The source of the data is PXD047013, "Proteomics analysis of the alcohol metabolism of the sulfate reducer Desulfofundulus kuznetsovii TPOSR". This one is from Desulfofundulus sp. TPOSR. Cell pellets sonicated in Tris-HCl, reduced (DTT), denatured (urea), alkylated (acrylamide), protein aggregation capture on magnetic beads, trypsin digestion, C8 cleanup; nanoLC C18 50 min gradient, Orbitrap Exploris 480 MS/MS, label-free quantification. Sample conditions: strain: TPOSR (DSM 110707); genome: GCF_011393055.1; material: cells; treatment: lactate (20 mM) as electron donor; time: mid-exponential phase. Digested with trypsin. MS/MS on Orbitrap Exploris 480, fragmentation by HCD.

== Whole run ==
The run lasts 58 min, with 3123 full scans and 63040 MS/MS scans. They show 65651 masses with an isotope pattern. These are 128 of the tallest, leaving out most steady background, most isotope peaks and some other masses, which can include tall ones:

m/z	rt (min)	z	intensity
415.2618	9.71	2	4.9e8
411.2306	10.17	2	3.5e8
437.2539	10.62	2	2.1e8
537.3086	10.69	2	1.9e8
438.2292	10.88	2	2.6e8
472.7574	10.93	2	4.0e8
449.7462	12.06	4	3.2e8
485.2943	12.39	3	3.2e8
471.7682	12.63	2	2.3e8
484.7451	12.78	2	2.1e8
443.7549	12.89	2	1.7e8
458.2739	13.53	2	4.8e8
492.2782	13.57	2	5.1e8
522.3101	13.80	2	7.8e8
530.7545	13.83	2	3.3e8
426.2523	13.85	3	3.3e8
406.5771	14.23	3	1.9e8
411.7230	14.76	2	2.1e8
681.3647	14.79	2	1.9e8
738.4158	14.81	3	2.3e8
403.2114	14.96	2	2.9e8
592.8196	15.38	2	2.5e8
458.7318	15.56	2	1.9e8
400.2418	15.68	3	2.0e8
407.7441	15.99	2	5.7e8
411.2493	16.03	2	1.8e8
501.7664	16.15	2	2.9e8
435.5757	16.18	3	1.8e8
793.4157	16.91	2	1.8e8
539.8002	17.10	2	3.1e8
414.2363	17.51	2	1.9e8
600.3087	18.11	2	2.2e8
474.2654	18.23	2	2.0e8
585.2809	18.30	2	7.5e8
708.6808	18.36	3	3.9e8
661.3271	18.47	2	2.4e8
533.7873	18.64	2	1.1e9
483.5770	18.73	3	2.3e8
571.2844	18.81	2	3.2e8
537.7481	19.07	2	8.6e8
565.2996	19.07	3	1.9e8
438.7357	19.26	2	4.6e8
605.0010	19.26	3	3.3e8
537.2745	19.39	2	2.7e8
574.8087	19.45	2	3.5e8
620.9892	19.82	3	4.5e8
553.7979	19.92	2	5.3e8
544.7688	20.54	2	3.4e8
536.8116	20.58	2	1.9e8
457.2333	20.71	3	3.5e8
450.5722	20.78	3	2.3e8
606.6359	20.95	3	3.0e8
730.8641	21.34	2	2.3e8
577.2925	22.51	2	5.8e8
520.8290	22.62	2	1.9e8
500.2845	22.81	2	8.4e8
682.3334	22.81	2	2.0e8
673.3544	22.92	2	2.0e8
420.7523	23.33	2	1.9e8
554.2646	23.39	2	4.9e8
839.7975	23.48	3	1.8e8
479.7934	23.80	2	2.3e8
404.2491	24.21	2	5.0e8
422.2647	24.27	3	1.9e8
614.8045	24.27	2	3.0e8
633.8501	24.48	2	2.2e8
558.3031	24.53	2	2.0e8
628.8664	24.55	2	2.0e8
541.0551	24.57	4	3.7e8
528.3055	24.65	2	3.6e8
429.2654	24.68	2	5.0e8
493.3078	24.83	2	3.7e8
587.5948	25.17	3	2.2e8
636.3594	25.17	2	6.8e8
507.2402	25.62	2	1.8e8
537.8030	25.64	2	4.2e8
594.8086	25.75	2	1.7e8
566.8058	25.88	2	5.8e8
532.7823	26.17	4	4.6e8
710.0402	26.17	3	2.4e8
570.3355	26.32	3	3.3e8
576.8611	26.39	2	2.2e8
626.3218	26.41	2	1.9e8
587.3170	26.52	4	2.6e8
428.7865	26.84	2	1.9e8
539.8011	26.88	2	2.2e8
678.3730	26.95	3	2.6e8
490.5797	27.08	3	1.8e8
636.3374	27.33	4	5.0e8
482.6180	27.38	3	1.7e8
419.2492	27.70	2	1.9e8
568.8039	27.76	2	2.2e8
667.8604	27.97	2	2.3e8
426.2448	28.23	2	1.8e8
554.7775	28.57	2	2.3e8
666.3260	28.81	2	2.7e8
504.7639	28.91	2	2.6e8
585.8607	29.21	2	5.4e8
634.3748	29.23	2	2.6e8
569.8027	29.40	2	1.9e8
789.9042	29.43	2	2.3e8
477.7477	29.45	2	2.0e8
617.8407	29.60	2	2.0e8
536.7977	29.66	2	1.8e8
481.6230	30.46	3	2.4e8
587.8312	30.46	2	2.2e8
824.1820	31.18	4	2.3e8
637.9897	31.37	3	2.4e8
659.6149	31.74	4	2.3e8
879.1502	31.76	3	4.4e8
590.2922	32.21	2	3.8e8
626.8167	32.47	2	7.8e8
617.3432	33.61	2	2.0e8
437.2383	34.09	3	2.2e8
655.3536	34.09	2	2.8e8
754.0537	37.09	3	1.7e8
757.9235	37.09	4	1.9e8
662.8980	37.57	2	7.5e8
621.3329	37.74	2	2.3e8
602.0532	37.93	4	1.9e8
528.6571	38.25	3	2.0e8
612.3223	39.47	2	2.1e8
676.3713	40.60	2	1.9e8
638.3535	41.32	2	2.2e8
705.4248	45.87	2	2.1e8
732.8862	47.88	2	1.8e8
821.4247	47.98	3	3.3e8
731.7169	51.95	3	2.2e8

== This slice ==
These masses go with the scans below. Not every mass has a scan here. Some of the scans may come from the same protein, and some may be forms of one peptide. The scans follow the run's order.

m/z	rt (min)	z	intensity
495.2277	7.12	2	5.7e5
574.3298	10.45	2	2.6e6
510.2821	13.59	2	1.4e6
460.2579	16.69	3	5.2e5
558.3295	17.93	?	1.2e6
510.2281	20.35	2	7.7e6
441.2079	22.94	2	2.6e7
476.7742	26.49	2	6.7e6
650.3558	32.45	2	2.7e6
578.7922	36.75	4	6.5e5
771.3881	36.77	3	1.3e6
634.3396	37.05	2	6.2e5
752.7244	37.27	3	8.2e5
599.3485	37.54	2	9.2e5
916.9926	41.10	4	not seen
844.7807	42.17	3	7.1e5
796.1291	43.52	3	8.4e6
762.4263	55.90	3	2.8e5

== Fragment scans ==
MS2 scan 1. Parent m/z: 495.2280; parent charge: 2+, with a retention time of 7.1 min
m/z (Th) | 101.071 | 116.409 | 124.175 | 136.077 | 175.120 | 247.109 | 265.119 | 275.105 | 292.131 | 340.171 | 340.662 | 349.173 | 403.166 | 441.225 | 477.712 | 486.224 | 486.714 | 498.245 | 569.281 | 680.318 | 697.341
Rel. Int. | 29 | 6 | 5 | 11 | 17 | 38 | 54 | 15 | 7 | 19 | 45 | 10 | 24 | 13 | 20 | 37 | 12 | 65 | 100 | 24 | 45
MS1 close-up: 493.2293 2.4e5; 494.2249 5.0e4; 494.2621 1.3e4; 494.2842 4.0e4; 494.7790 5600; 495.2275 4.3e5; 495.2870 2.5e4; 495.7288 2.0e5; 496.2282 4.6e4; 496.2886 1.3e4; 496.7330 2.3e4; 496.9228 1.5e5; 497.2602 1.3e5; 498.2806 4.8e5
Rank 1: EYQAGHER
Probability: 0.99
Source protein: Rpn family recombination-promoting nuclease/putative transposase (GFC01_13555, A0A6N7IUP1, Desulfofundulus thermobenzoicus)
Peak assignments:
175.120 → y_1
441.225 → y_3
498.245 → y_4
569.281 → y_5
697.341 → y_6
349.173 → y_6 2+
680.318 → y_6-NH3
340.171 → y_6-H2O 2+
340.662 → y_6-NH3 2+
275.105 → b_2-H2O
403.166 → b_3-H2O
265.119 → a_2
486.224 → p-H2O 2+
486.714 → p-NH3 2+
292.131 → internal YQ
101.071 → immonium Q
136.077 → immonium Y

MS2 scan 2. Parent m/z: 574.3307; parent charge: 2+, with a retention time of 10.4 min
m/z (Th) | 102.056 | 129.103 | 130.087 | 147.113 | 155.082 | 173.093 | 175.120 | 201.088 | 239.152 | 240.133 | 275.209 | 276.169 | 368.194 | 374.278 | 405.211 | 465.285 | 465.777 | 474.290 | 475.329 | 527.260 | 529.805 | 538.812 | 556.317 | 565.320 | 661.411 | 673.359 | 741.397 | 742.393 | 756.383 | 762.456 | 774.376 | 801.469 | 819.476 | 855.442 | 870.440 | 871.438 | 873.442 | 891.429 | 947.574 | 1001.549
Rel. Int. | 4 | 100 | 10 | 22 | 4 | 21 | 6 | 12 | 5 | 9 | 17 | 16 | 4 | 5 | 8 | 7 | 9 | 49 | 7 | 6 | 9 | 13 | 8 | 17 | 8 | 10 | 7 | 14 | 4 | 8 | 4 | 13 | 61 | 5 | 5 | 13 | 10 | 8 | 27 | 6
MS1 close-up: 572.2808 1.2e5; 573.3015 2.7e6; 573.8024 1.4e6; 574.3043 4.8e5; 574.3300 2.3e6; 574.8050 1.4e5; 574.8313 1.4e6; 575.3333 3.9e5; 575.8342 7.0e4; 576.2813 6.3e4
Rank 1: AEKGTWTVKK
Probability: 0.99
Source protein: Pyridoxal 5'-phosphate synthase subunit PdxS (pdxS, A0A1M6LG50, Desulfofundulus thermosubterraneus)
Peak assignments:
147.113 → y_1
275.209 → y_2
374.278 → y_3
475.329 → y_4
661.411 → y_5
762.456 → y_6
819.476 → y_7
947.574 → y_8
474.290 → y_8 2+
538.812 → y_9 2+
201.088 → b_2
774.376 → b_7
873.442 → b_8
1001.549 → b_9
129.103 → y_1-H2O
130.087 → y_1-NH3
801.469 → y_7-H2O
465.285 → y_8-H2O 2+
465.777 → y_8-NH3 2+
529.805 → y_9-H2O 2+
368.194 → b_4-H2O
855.442 → b_8-H2O
173.093 → a_2
565.320 → p-H2O 2+
102.056 → immonium E

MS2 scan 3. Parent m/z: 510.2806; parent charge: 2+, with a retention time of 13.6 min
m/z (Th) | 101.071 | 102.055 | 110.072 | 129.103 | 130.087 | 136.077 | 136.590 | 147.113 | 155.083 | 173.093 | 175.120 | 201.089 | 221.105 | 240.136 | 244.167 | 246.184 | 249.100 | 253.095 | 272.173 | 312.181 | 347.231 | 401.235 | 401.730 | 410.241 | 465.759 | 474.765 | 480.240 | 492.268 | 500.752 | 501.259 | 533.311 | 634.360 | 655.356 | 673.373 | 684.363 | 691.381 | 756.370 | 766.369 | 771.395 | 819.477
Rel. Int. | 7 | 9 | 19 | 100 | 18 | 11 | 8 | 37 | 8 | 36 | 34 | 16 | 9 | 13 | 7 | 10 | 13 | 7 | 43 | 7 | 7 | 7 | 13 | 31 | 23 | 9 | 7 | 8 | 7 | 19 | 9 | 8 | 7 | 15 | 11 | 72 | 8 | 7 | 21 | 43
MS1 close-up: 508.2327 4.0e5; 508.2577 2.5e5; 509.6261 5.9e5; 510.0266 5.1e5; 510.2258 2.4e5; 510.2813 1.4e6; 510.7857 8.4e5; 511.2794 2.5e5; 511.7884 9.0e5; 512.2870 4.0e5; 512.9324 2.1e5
Relative to scan 2, the neutral mass is about 128.10 Da lighter. The peaks in common include that scan's b_2 and y_1. Moved by the same mass: that scan's y_3 to 246.184 (y_2 here), y_4 to 347.231 (y_3 here), y_5 to 533.311 (y_4 here), y_6 to 634.360 (y_5 here), y_7 to 691.381 (y_6 here).
Rank 1: AEKGTWTVK
Probability: 0.99
Source protein: Pyridoxal 5'-phosphate synthase subunit PdxS (pdxS, A0A1M6LG50, Desulfofundulus thermosubterraneus)
Peak assignments:
147.113 → y_1
246.184 → y_2
347.231 → y_3
533.311 → y_4
634.360 → y_5
691.381 → y_6
819.477 → y_7
410.241 → y_7 2+
474.765 → y_8 2+
201.089 → b_2
129.103 → y_1-H2O
130.087 → y_1-NH3
673.373 → y_6-H2O
401.235 → y_7-H2O 2+
401.730 → y_7-NH3 2+
465.759 → y_8-H2O 2+
756.370 → b_7-H2O
173.093 → a_2
102.055 → immonium E

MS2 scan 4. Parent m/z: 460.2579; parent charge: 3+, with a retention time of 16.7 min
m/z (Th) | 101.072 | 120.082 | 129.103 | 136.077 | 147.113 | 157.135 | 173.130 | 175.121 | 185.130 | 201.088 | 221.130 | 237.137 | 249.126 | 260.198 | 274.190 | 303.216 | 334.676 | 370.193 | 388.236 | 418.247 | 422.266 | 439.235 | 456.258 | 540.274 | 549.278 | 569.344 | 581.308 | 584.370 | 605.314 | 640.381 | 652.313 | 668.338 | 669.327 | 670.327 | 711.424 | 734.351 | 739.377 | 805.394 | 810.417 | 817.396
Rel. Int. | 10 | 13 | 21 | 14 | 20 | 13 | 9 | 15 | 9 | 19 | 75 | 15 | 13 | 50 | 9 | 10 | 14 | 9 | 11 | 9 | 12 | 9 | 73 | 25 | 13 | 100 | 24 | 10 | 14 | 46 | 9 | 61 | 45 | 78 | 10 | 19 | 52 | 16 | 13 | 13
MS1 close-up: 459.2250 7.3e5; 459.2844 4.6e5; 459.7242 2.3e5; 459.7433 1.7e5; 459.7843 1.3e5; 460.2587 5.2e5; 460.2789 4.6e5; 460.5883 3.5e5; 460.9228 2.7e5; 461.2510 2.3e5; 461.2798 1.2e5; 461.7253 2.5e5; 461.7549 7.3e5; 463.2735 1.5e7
Rank 1: RAIDLAASYDRK
Probability: 0.90
Source protein: D-alanine--D-alanine ligase (ddl, A0A1M6G5H6, Desulfofundulus thermosubterraneus)
Peak assignments:
147.113 → y_1
303.216 → y_2
418.247 → y_3
581.308 → y_4
668.338 → y_5
334.676 → y_5 2+
739.377 → y_6
370.193 → y_6 2+
810.417 → y_7
456.258 → b_4
569.344 → b_5
640.381 → b_6
711.424 → b_7
129.103 → y_1-H2O
439.235 → b_4-NH3
157.135 → internal AI-CO
185.130 → internal AI
136.077 → immonium Y

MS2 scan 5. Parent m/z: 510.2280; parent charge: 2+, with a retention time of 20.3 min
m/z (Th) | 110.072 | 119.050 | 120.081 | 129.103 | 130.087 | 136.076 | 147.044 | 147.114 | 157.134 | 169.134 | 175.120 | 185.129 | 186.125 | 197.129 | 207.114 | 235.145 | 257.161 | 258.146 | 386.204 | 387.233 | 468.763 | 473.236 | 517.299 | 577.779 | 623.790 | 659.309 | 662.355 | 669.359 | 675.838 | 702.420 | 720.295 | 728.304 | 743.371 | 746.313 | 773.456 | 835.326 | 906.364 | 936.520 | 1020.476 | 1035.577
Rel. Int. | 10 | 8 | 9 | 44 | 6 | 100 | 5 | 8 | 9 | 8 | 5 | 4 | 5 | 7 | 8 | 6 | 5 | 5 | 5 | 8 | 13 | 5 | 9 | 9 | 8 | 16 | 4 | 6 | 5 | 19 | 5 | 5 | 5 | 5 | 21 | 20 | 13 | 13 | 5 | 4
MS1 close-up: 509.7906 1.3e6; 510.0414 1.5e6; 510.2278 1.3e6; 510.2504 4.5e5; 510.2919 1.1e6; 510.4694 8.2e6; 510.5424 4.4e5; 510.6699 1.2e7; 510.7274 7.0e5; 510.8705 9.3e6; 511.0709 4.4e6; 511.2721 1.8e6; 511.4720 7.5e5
Rank 1: LADEDWDR
Probability: 0.90
Source protein: 3-oxoacyl-[acyl-carrier-protein] reductase (SAMN02745219_01234, A0A1M6EL22, Desulfofundulus thermosubterraneus)
Peak assignments:
175.120 → y_1
720.295 → y_5
835.326 → y_6
906.364 → y_7
185.129 → b_2
157.134 → a_2

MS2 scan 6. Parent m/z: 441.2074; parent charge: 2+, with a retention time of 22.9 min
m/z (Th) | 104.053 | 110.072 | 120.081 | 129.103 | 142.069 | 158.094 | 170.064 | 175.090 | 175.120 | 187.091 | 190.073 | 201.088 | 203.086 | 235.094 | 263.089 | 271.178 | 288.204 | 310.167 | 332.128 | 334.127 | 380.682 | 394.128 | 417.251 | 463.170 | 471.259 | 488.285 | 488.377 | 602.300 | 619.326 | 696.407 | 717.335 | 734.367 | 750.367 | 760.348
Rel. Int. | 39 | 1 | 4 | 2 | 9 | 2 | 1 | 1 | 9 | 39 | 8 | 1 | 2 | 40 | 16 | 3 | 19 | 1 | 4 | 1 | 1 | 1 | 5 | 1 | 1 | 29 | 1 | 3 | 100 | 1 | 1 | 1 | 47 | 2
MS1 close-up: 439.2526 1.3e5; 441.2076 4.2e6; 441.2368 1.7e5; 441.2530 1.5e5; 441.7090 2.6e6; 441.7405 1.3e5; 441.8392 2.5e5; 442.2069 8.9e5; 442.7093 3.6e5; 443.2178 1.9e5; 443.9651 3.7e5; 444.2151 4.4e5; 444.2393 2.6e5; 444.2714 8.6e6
Rank 1: MMMAEIR
Probability: 0.99
Source protein: Pyridoxal 5'-phosphate synthase subunit PdxS (pdxS, A0A1M6LG50, Desulfofundulus thermosubterraneus)
Peak assignments:
175.120 → y_1
288.204 → y_2
417.251 → y_3
488.285 → y_4
619.326 → y_5
310.167 → y_5 2+
750.367 → y_6
263.089 → b_2
394.128 → b_3
158.094 → y_1-NH3
271.178 → y_2-NH3
471.259 → y_4-NH3
602.300 → y_5-NH3
235.094 → a_2
175.090 → internal MA-CO
201.088 → internal AE
203.086 → internal MA
332.128 → internal MAE
334.127 → internal MMA
463.170 → internal MMAE
104.053 → immonium M

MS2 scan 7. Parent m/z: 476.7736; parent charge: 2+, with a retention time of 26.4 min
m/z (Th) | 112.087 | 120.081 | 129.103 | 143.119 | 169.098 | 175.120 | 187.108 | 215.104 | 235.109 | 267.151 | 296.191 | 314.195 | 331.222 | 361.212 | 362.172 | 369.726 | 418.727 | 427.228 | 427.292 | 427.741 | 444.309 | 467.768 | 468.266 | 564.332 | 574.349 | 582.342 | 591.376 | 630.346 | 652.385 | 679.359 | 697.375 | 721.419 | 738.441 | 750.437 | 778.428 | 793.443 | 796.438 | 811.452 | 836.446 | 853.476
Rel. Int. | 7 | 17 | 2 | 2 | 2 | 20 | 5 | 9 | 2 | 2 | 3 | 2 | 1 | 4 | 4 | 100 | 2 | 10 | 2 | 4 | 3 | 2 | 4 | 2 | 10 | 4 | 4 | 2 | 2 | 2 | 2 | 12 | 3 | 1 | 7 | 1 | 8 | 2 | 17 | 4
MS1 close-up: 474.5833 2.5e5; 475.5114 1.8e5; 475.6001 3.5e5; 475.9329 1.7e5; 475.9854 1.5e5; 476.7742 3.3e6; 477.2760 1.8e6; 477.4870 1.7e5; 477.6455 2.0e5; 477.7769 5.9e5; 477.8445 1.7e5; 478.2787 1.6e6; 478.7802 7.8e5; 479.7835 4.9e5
Rank 1: VDFFLRR
Probability: 0.99
Source protein: D-alanine--D-alanine ligase (ddl, A0A1M6G5H6, Desulfofundulus thermosubterraneus)
Peak assignments:
175.120 → y_1
331.222 → y_2
444.309 → y_3
591.376 → y_4
296.191 → y_4 2+
738.441 → y_5
369.726 → y_5 2+
853.476 → y_6
215.104 → b_2
362.172 → b_3
778.428 → b_6
314.195 → y_2-NH3
574.349 → y_4-NH3
721.419 → y_5-NH3
361.212 → y_5-NH3 2+
836.446 → y_6-NH3
418.727 → y_6-NH3 2+
187.108 → a_2
750.437 → a_6
467.768 → p-H2O 2+
468.266 → p-NH3 2+
564.332 → internal FFLR
112.087 → immonium R-NH3
120.081 → immonium F

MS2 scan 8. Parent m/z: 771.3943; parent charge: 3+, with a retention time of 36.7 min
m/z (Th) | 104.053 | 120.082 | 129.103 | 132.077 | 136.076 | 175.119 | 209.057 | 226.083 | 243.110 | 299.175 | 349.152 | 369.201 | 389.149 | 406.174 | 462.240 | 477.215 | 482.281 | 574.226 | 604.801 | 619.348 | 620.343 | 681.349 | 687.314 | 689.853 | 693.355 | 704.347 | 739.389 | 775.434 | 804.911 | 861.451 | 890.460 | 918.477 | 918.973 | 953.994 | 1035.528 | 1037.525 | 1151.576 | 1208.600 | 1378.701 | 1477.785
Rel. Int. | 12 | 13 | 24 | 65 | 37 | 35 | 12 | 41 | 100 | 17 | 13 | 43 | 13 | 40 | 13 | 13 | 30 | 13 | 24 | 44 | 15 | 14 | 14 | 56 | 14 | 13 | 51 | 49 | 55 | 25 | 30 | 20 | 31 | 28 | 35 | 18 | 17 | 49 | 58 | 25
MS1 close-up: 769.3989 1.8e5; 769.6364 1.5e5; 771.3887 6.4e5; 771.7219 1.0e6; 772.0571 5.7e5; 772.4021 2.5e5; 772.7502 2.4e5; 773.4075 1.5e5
Rank 1: NQYANLMVGLGNFDGVHLGHR
Probability: 0.90
Source protein: Riboflavin biosynthesis protein (SAMN02745219_00311, A0A1M6B508, Desulfofundulus thermosubterraneus)
Peak assignments:
175.119 → y_1
369.201 → y_3
482.281 → y_4
619.348 → y_5
775.434 → y_7
890.460 → y_8
1037.525 → y_9
1151.576 → y_10
1208.600 → y_11
604.801 → y_11 2+
1378.701 → y_13
689.853 → y_13 2+
1477.785 → y_14
739.389 → y_14 2+
804.911 → y_15 2+
861.451 → y_16 2+
918.477 → y_17 2+
953.994 → y_18 2+
1035.528 → y_19 2+
243.110 → b_2
406.174 → b_3
477.215 → b_4
704.347 → b_6
681.349 → y_13-NH3 2+
226.083 → b_2-NH3
389.149 → b_3-NH3
574.226 → b_5-NH3
687.314 → b_6-NH3
299.175 → internal ANL
349.152 → internal YAN
462.240 → internal YANL
104.053 → immonium M
120.082 → immonium F
136.076 → immonium Y
918.973 → y_17 2+ 13C

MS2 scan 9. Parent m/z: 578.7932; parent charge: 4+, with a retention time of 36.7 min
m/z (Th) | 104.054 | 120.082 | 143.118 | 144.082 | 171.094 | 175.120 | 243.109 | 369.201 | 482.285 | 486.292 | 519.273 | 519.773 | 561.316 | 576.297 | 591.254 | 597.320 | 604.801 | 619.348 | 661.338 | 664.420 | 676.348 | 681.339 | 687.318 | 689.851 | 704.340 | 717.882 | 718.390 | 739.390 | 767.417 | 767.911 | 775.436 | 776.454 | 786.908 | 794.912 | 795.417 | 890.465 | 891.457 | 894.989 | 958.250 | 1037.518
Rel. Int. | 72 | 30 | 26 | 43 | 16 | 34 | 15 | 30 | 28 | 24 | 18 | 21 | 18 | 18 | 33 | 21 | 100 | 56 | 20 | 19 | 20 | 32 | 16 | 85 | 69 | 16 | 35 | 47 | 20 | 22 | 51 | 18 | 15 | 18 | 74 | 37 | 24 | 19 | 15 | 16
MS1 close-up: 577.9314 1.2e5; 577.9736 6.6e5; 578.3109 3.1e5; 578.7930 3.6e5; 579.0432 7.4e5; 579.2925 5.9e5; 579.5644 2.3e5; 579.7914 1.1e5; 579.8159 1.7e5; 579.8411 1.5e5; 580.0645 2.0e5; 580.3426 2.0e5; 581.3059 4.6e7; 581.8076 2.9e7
Same neutral mass as scan 8, in a different charge state and at about the same time. Shared peaks include that scan's y_4, y_5, y_7, y_8, y_9, y_11 2+, y_13 2+ and y_14 2+.
Rank 1: NQYANLMVGLGNFDGVHLGHR
Probability: 0.99
Source protein: Riboflavin biosynthesis protein (SAMN02745219_00311, A0A1M6B508, Desulfofundulus thermosubterraneus)
Peak assignments:
175.120 → y_1
369.201 → y_3
482.285 → y_4
619.348 → y_5
775.436 → y_7
890.465 → y_8
1037.518 → y_9
519.273 → y_9 2+
576.297 → y_10 2+
604.801 → y_11 2+
661.338 → y_12 2+
689.851 → y_13 2+
739.390 → y_14 2+
243.109 → b_2
591.254 → b_5
704.340 → b_6
681.339 → y_13-NH3 2+
687.318 → b_6-NH3
676.348 → a_6
104.054 → immonium M
120.082 → immonium F
519.773 → y_9 2+ 13C

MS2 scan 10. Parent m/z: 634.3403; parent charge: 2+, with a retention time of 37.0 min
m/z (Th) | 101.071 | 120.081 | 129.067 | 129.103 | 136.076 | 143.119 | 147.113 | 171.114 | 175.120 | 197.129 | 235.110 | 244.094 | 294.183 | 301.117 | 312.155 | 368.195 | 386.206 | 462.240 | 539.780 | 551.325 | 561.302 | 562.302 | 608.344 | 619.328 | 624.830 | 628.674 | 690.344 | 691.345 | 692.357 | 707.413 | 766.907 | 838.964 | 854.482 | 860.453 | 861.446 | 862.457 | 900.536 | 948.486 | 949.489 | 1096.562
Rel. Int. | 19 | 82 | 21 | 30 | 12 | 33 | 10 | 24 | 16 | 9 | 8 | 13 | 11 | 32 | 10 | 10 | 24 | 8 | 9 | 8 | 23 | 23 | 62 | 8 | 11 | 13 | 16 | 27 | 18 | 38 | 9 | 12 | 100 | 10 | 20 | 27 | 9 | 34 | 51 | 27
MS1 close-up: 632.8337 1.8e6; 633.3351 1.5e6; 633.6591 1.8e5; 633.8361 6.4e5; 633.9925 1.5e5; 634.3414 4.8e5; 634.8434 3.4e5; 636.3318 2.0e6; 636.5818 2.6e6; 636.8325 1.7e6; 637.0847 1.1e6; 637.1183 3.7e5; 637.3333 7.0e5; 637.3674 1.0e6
Rank 1: GADGIFVGSGIFK
Probability: 0.99
Source protein: Pyridoxal 5'-phosphate synthase subunit PdxS (pdxS, A0A1M6LG50, Desulfofundulus thermosubterraneus)
Peak assignments:
147.113 → y_1
294.183 → y_2
551.325 → y_5
608.344 → y_6
707.413 → y_7
854.482 → y_8
129.067 → b_2
244.094 → b_3
301.117 → b_4
129.103 → y_1-H2O
561.302 → y_11-H2O 2+
101.071 → a_2
143.119 → internal GI-CO
171.114 → internal GI
120.081 → immonium F

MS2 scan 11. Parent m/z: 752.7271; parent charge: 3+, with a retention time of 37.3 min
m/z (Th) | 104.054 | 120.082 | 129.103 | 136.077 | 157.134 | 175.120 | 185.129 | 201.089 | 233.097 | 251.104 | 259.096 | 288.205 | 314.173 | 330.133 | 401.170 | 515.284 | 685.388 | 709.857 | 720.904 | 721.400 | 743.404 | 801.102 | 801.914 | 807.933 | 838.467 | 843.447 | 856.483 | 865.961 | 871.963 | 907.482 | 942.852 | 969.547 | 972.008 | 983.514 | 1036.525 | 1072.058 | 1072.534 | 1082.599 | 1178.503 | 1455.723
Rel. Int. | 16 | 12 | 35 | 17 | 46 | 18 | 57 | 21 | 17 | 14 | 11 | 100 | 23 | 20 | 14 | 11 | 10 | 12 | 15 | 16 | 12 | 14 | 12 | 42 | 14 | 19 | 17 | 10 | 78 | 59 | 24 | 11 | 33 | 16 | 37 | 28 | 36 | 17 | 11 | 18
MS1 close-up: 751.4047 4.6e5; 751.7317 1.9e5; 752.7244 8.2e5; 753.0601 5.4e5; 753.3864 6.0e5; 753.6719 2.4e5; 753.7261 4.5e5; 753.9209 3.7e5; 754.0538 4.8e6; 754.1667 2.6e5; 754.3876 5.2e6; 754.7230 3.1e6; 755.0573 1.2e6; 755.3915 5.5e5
Rank 1: IAEEAGAC[Propionamide]AVMALERVPADIR
Probability: 0.99
Source protein: Pyridoxal 5'-phosphate synthase subunit PdxS (pdxS, A0A1M6LG50, Desulfofundulus thermosubterraneus)
Peak assignments:
175.120 → y_1
288.205 → y_2
685.388 → y_12 2+
720.904 → y_13 2+
807.933 → y_14 2+
843.447 → y_15 2+
871.963 → y_16 2+
907.482 → y_17 2+
972.008 → y_18 2+
1036.525 → y_19 2+
185.129 → b_2
314.173 → b_3
157.134 → a_2
201.089 → internal AE
259.096 → internal EE
330.133 → internal AEE
401.170 → internal AEEA
104.054 → immonium M
721.400 → y_13 2+ 13C

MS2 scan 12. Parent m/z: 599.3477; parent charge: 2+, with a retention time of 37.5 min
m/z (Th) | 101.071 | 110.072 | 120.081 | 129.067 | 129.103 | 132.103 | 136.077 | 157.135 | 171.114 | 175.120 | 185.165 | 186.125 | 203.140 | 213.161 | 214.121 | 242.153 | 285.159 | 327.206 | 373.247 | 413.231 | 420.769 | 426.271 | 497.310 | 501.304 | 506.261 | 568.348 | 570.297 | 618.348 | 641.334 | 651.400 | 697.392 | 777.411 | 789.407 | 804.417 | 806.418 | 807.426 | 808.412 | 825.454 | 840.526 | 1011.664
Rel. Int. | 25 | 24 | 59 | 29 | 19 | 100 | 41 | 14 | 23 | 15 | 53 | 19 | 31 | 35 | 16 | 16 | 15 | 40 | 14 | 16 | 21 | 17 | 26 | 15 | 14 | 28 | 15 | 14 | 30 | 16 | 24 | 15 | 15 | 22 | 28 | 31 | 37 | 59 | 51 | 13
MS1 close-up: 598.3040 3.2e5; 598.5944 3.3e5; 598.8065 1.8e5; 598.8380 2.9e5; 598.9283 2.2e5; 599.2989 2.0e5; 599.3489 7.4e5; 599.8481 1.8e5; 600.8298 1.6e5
Rank 1: LVNVAAEQLGAL
Probability: 0.99
Source protein: 3-oxoacyl-[acyl-carrier-protein] reductase (SAMN02745219_01234, A0A1M6EL22, Desulfofundulus thermosubterraneus)
Peak assignments:
132.103 → y_1
203.140 → y_2
373.247 → y_4
501.304 → y_5
213.161 → b_2
327.206 → b_3
426.271 → b_4
497.310 → b_5
568.348 → b_6
697.392 → b_7
825.454 → b_8
242.153 → y_3-H2O
185.165 → a_2
129.067 → internal GA
171.114 → internal VA
186.125 → internal VN-CO
214.121 → internal VN
285.159 → internal NVA
101.071 → immonium Q

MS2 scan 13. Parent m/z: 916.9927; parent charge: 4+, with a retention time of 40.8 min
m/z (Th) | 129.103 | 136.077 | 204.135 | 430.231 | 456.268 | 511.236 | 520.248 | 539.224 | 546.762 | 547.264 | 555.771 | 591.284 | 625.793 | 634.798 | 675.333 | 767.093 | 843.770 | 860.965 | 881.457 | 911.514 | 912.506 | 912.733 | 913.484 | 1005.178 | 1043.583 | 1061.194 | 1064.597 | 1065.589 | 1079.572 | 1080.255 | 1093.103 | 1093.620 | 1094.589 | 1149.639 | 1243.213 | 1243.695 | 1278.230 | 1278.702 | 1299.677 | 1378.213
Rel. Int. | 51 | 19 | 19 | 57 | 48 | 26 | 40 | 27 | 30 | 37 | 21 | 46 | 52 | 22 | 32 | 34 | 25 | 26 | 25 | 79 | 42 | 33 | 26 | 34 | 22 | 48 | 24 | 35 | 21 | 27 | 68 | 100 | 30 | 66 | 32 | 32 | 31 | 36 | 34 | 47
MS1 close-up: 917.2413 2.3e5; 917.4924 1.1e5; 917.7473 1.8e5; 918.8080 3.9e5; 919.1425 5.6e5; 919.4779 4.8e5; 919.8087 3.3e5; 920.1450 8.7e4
Rank 1: unknown

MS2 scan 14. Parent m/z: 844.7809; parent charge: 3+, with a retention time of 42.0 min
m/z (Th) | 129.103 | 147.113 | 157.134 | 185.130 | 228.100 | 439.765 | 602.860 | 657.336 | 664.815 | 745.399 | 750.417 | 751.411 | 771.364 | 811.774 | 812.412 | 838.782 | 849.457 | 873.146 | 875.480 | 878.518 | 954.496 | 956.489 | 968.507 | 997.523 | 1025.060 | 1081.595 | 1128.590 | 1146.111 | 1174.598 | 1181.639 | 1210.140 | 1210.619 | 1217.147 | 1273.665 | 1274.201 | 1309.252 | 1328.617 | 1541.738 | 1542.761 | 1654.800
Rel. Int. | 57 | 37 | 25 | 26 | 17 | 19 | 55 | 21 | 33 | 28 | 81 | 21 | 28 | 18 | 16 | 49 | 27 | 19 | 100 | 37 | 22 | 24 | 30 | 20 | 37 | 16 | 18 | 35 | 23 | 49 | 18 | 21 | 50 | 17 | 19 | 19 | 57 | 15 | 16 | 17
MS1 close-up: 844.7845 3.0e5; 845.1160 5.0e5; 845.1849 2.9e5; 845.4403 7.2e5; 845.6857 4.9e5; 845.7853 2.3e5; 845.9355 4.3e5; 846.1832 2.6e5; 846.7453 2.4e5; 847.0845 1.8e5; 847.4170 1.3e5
Rank 1: LADEDWDRVLDVNLKGAFNTIK
Probability: 0.90
Source protein: 3-oxoacyl-[acyl-carrier-protein] reductase (SAMN02745219_01234, A0A1M6EL22, Desulfofundulus thermosubterraneus)
Peak assignments:
147.113 → y_1
750.417 → y_7
878.518 → y_8
439.765 → y_8 2+
602.860 → y_11 2+
1174.598 → y_20 2+
1210.140 → y_21 2+
185.130 → b_2
1328.617 → b_11
664.815 → b_11 2+
1541.738 → b_13
771.364 → b_13 2+
1654.800 → b_14
129.103 → y_1-H2O
157.134 → a_2
838.782 → p-H2O 3+

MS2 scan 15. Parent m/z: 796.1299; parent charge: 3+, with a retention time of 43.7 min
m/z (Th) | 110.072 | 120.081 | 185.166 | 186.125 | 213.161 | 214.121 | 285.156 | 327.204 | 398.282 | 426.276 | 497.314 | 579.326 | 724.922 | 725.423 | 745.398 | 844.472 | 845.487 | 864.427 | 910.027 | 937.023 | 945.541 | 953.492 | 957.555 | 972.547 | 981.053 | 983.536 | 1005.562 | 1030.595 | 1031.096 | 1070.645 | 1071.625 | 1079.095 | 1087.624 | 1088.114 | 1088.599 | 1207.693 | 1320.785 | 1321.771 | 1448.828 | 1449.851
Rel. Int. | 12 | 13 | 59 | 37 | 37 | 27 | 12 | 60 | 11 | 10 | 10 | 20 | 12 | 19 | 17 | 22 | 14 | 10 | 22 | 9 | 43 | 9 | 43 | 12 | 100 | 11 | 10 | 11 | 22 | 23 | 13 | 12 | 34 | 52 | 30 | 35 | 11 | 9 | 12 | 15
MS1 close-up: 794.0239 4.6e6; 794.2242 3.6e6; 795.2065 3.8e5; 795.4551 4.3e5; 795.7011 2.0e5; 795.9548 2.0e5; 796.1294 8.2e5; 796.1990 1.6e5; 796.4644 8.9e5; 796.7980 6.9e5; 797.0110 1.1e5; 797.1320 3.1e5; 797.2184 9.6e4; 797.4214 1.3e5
Relative to scan 12, the neutral mass is about 1188.69 Da heavier. Shared peaks include that scan's b_2, b_3, b_4 and b_5. Moved by the same mass: that scan's y_1 to 1320.785 (y_12 here).
Rank 1: LVNVAAEQLGALHILVNNAGITR
Probability: 0.99
Source protein: 3-oxoacyl-[acyl-carrier-protein] reductase (SAMN02745219_01234, A0A1M6EL22, Desulfofundulus thermosubterraneus)
Peak assignments:
745.398 → y_7
844.472 → y_8
957.555 → y_9
1070.645 → y_10
1207.693 → y_11
1320.785 → y_12
1448.828 → y_14
724.922 → y_14 2+
845.487 → y_16 2+
910.027 → y_17 2+
945.541 → y_18 2+
981.053 → y_19 2+
1030.595 → y_20 2+
1087.624 → y_21 2+
213.161 → b_2
327.204 → b_3
426.276 → b_4
497.314 → b_5
186.125 → y_3-H2O 2+
937.023 → y_18-NH3 2+
972.547 → y_19-NH3 2+
1079.095 → y_21-NH3 2+
185.166 → a_2
398.282 → a_4
214.121 → internal VN
285.156 → internal NVA
110.072 → immonium H
725.423 → y_14 2+ 13C
1031.096 → y_20 2+ 13C

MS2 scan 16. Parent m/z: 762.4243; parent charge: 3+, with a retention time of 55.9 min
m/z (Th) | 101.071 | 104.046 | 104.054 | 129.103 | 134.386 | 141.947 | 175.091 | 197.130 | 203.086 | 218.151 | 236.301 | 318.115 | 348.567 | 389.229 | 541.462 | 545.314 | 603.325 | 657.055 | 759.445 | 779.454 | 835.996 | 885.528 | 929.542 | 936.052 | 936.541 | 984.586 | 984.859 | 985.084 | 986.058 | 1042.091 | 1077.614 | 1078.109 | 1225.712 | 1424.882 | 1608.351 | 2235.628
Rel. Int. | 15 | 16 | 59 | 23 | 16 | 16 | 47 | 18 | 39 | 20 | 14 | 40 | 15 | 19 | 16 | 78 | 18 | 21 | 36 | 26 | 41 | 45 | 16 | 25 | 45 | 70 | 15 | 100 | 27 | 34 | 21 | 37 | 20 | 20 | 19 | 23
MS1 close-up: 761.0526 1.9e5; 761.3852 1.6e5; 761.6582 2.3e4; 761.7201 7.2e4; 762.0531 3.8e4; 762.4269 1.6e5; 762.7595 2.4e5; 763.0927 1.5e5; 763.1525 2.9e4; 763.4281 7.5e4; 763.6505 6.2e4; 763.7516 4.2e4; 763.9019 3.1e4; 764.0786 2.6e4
Rank 1: MADPTVILRIMDAVTIPVMAK
Probability: 0.99
Source protein: Pyridoxal 5'-phosphate synthase subunit PdxS (pdxS, A0A1M6LG50, Desulfofundulus thermosubterraneus)
Peak assignments:
218.151 → y_2
545.314 → y_5
759.445 → y_7
929.542 → y_9
779.454 → y_14 2+
835.996 → y_15 2+
885.528 → y_16 2+
936.052 → y_17 2+
984.586 → y_18 2+
1042.091 → y_19 2+
1077.614 → y_20 2+
203.086 → b_2
318.115 → b_3
129.103 → y_1-H2O
175.091 → a_2
197.130 → internal PV
104.054 → immonium M
985.084 → y_18 2+ 13C
1078.109 → y_20 2+ 13C

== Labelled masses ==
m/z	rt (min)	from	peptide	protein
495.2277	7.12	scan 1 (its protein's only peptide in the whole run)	EYQAGHER	Rpn family recombination-promoting nuclease/putative transposase (A0A6N7IUP1) (rests on one peptide)
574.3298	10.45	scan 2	AEKGTWTVKK	pdxS
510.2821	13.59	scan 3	AEKGTWTVK	pdxS
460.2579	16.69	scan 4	RAIDLAASYDRK	ddl
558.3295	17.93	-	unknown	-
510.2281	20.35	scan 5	LADEDWDR	3-oxoacyl-[acyl-carrier-protein] reductase (A0A1M6EL22)
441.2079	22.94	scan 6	MMMAEIR	pdxS
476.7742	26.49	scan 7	VDFFLRR	ddl
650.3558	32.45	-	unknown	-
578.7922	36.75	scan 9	NQYANLMVGLGNFDGVHLGHR	Riboflavin biosynthesis protein (A0A1M6B508)
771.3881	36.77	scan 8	NQYANLMVGLGNFDGVHLGHR	Riboflavin biosynthesis protein (A0A1M6B508)
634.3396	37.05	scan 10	GADGIFVGSGIFK	pdxS
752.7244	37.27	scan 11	IAEEAGAC[Propionamide]AVMALERVPADIR	pdxS
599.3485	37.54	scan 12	LVNVAAEQLGAL	3-oxoacyl-[acyl-carrier-protein] reductase (A0A1M6EL22)
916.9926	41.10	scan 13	unknown	-
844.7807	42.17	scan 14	LADEDWDRVLDVNLKGAFNTIK	3-oxoacyl-[acyl-carrier-protein] reductase (A0A1M6EL22)
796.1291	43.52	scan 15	LVNVAAEQLGALHILVNNAGITR	3-oxoacyl-[acyl-carrier-protein] reductase (A0A1M6EL22)
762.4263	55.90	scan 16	MADPTVILRIMDAVTIPVMAK	pdxS

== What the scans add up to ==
- Scans 2, 3, 6, 10, 11 and 16: 6 peptides of Pyridoxal 5'-phosphate synthase subunit PdxS (pdxS, A0A1M6LG50, Desulfofundulus thermosubterraneus). These scans cover residues 2-11, 33-53, 61-81, 166-172 and 228-240 of its 294 residues.
- Scans 4 and 7: 2 peptides of D-alanine--D-alanine ligase (ddl, A0A1M6G5H6, Desulfofundulus thermosubterraneus). These scans cover residues 207-218 and 301-307 of its 372 residues.
- Scans 5, 12, 14 and 15: 4 peptides of 3-oxoacyl-[acyl-carrier-protein] reductase (SAMN02745219_01234, A0A1M6EL22, Desulfofundulus thermosubterraneus). These scans cover residues 73-95 and 102-123 of its 247 residues.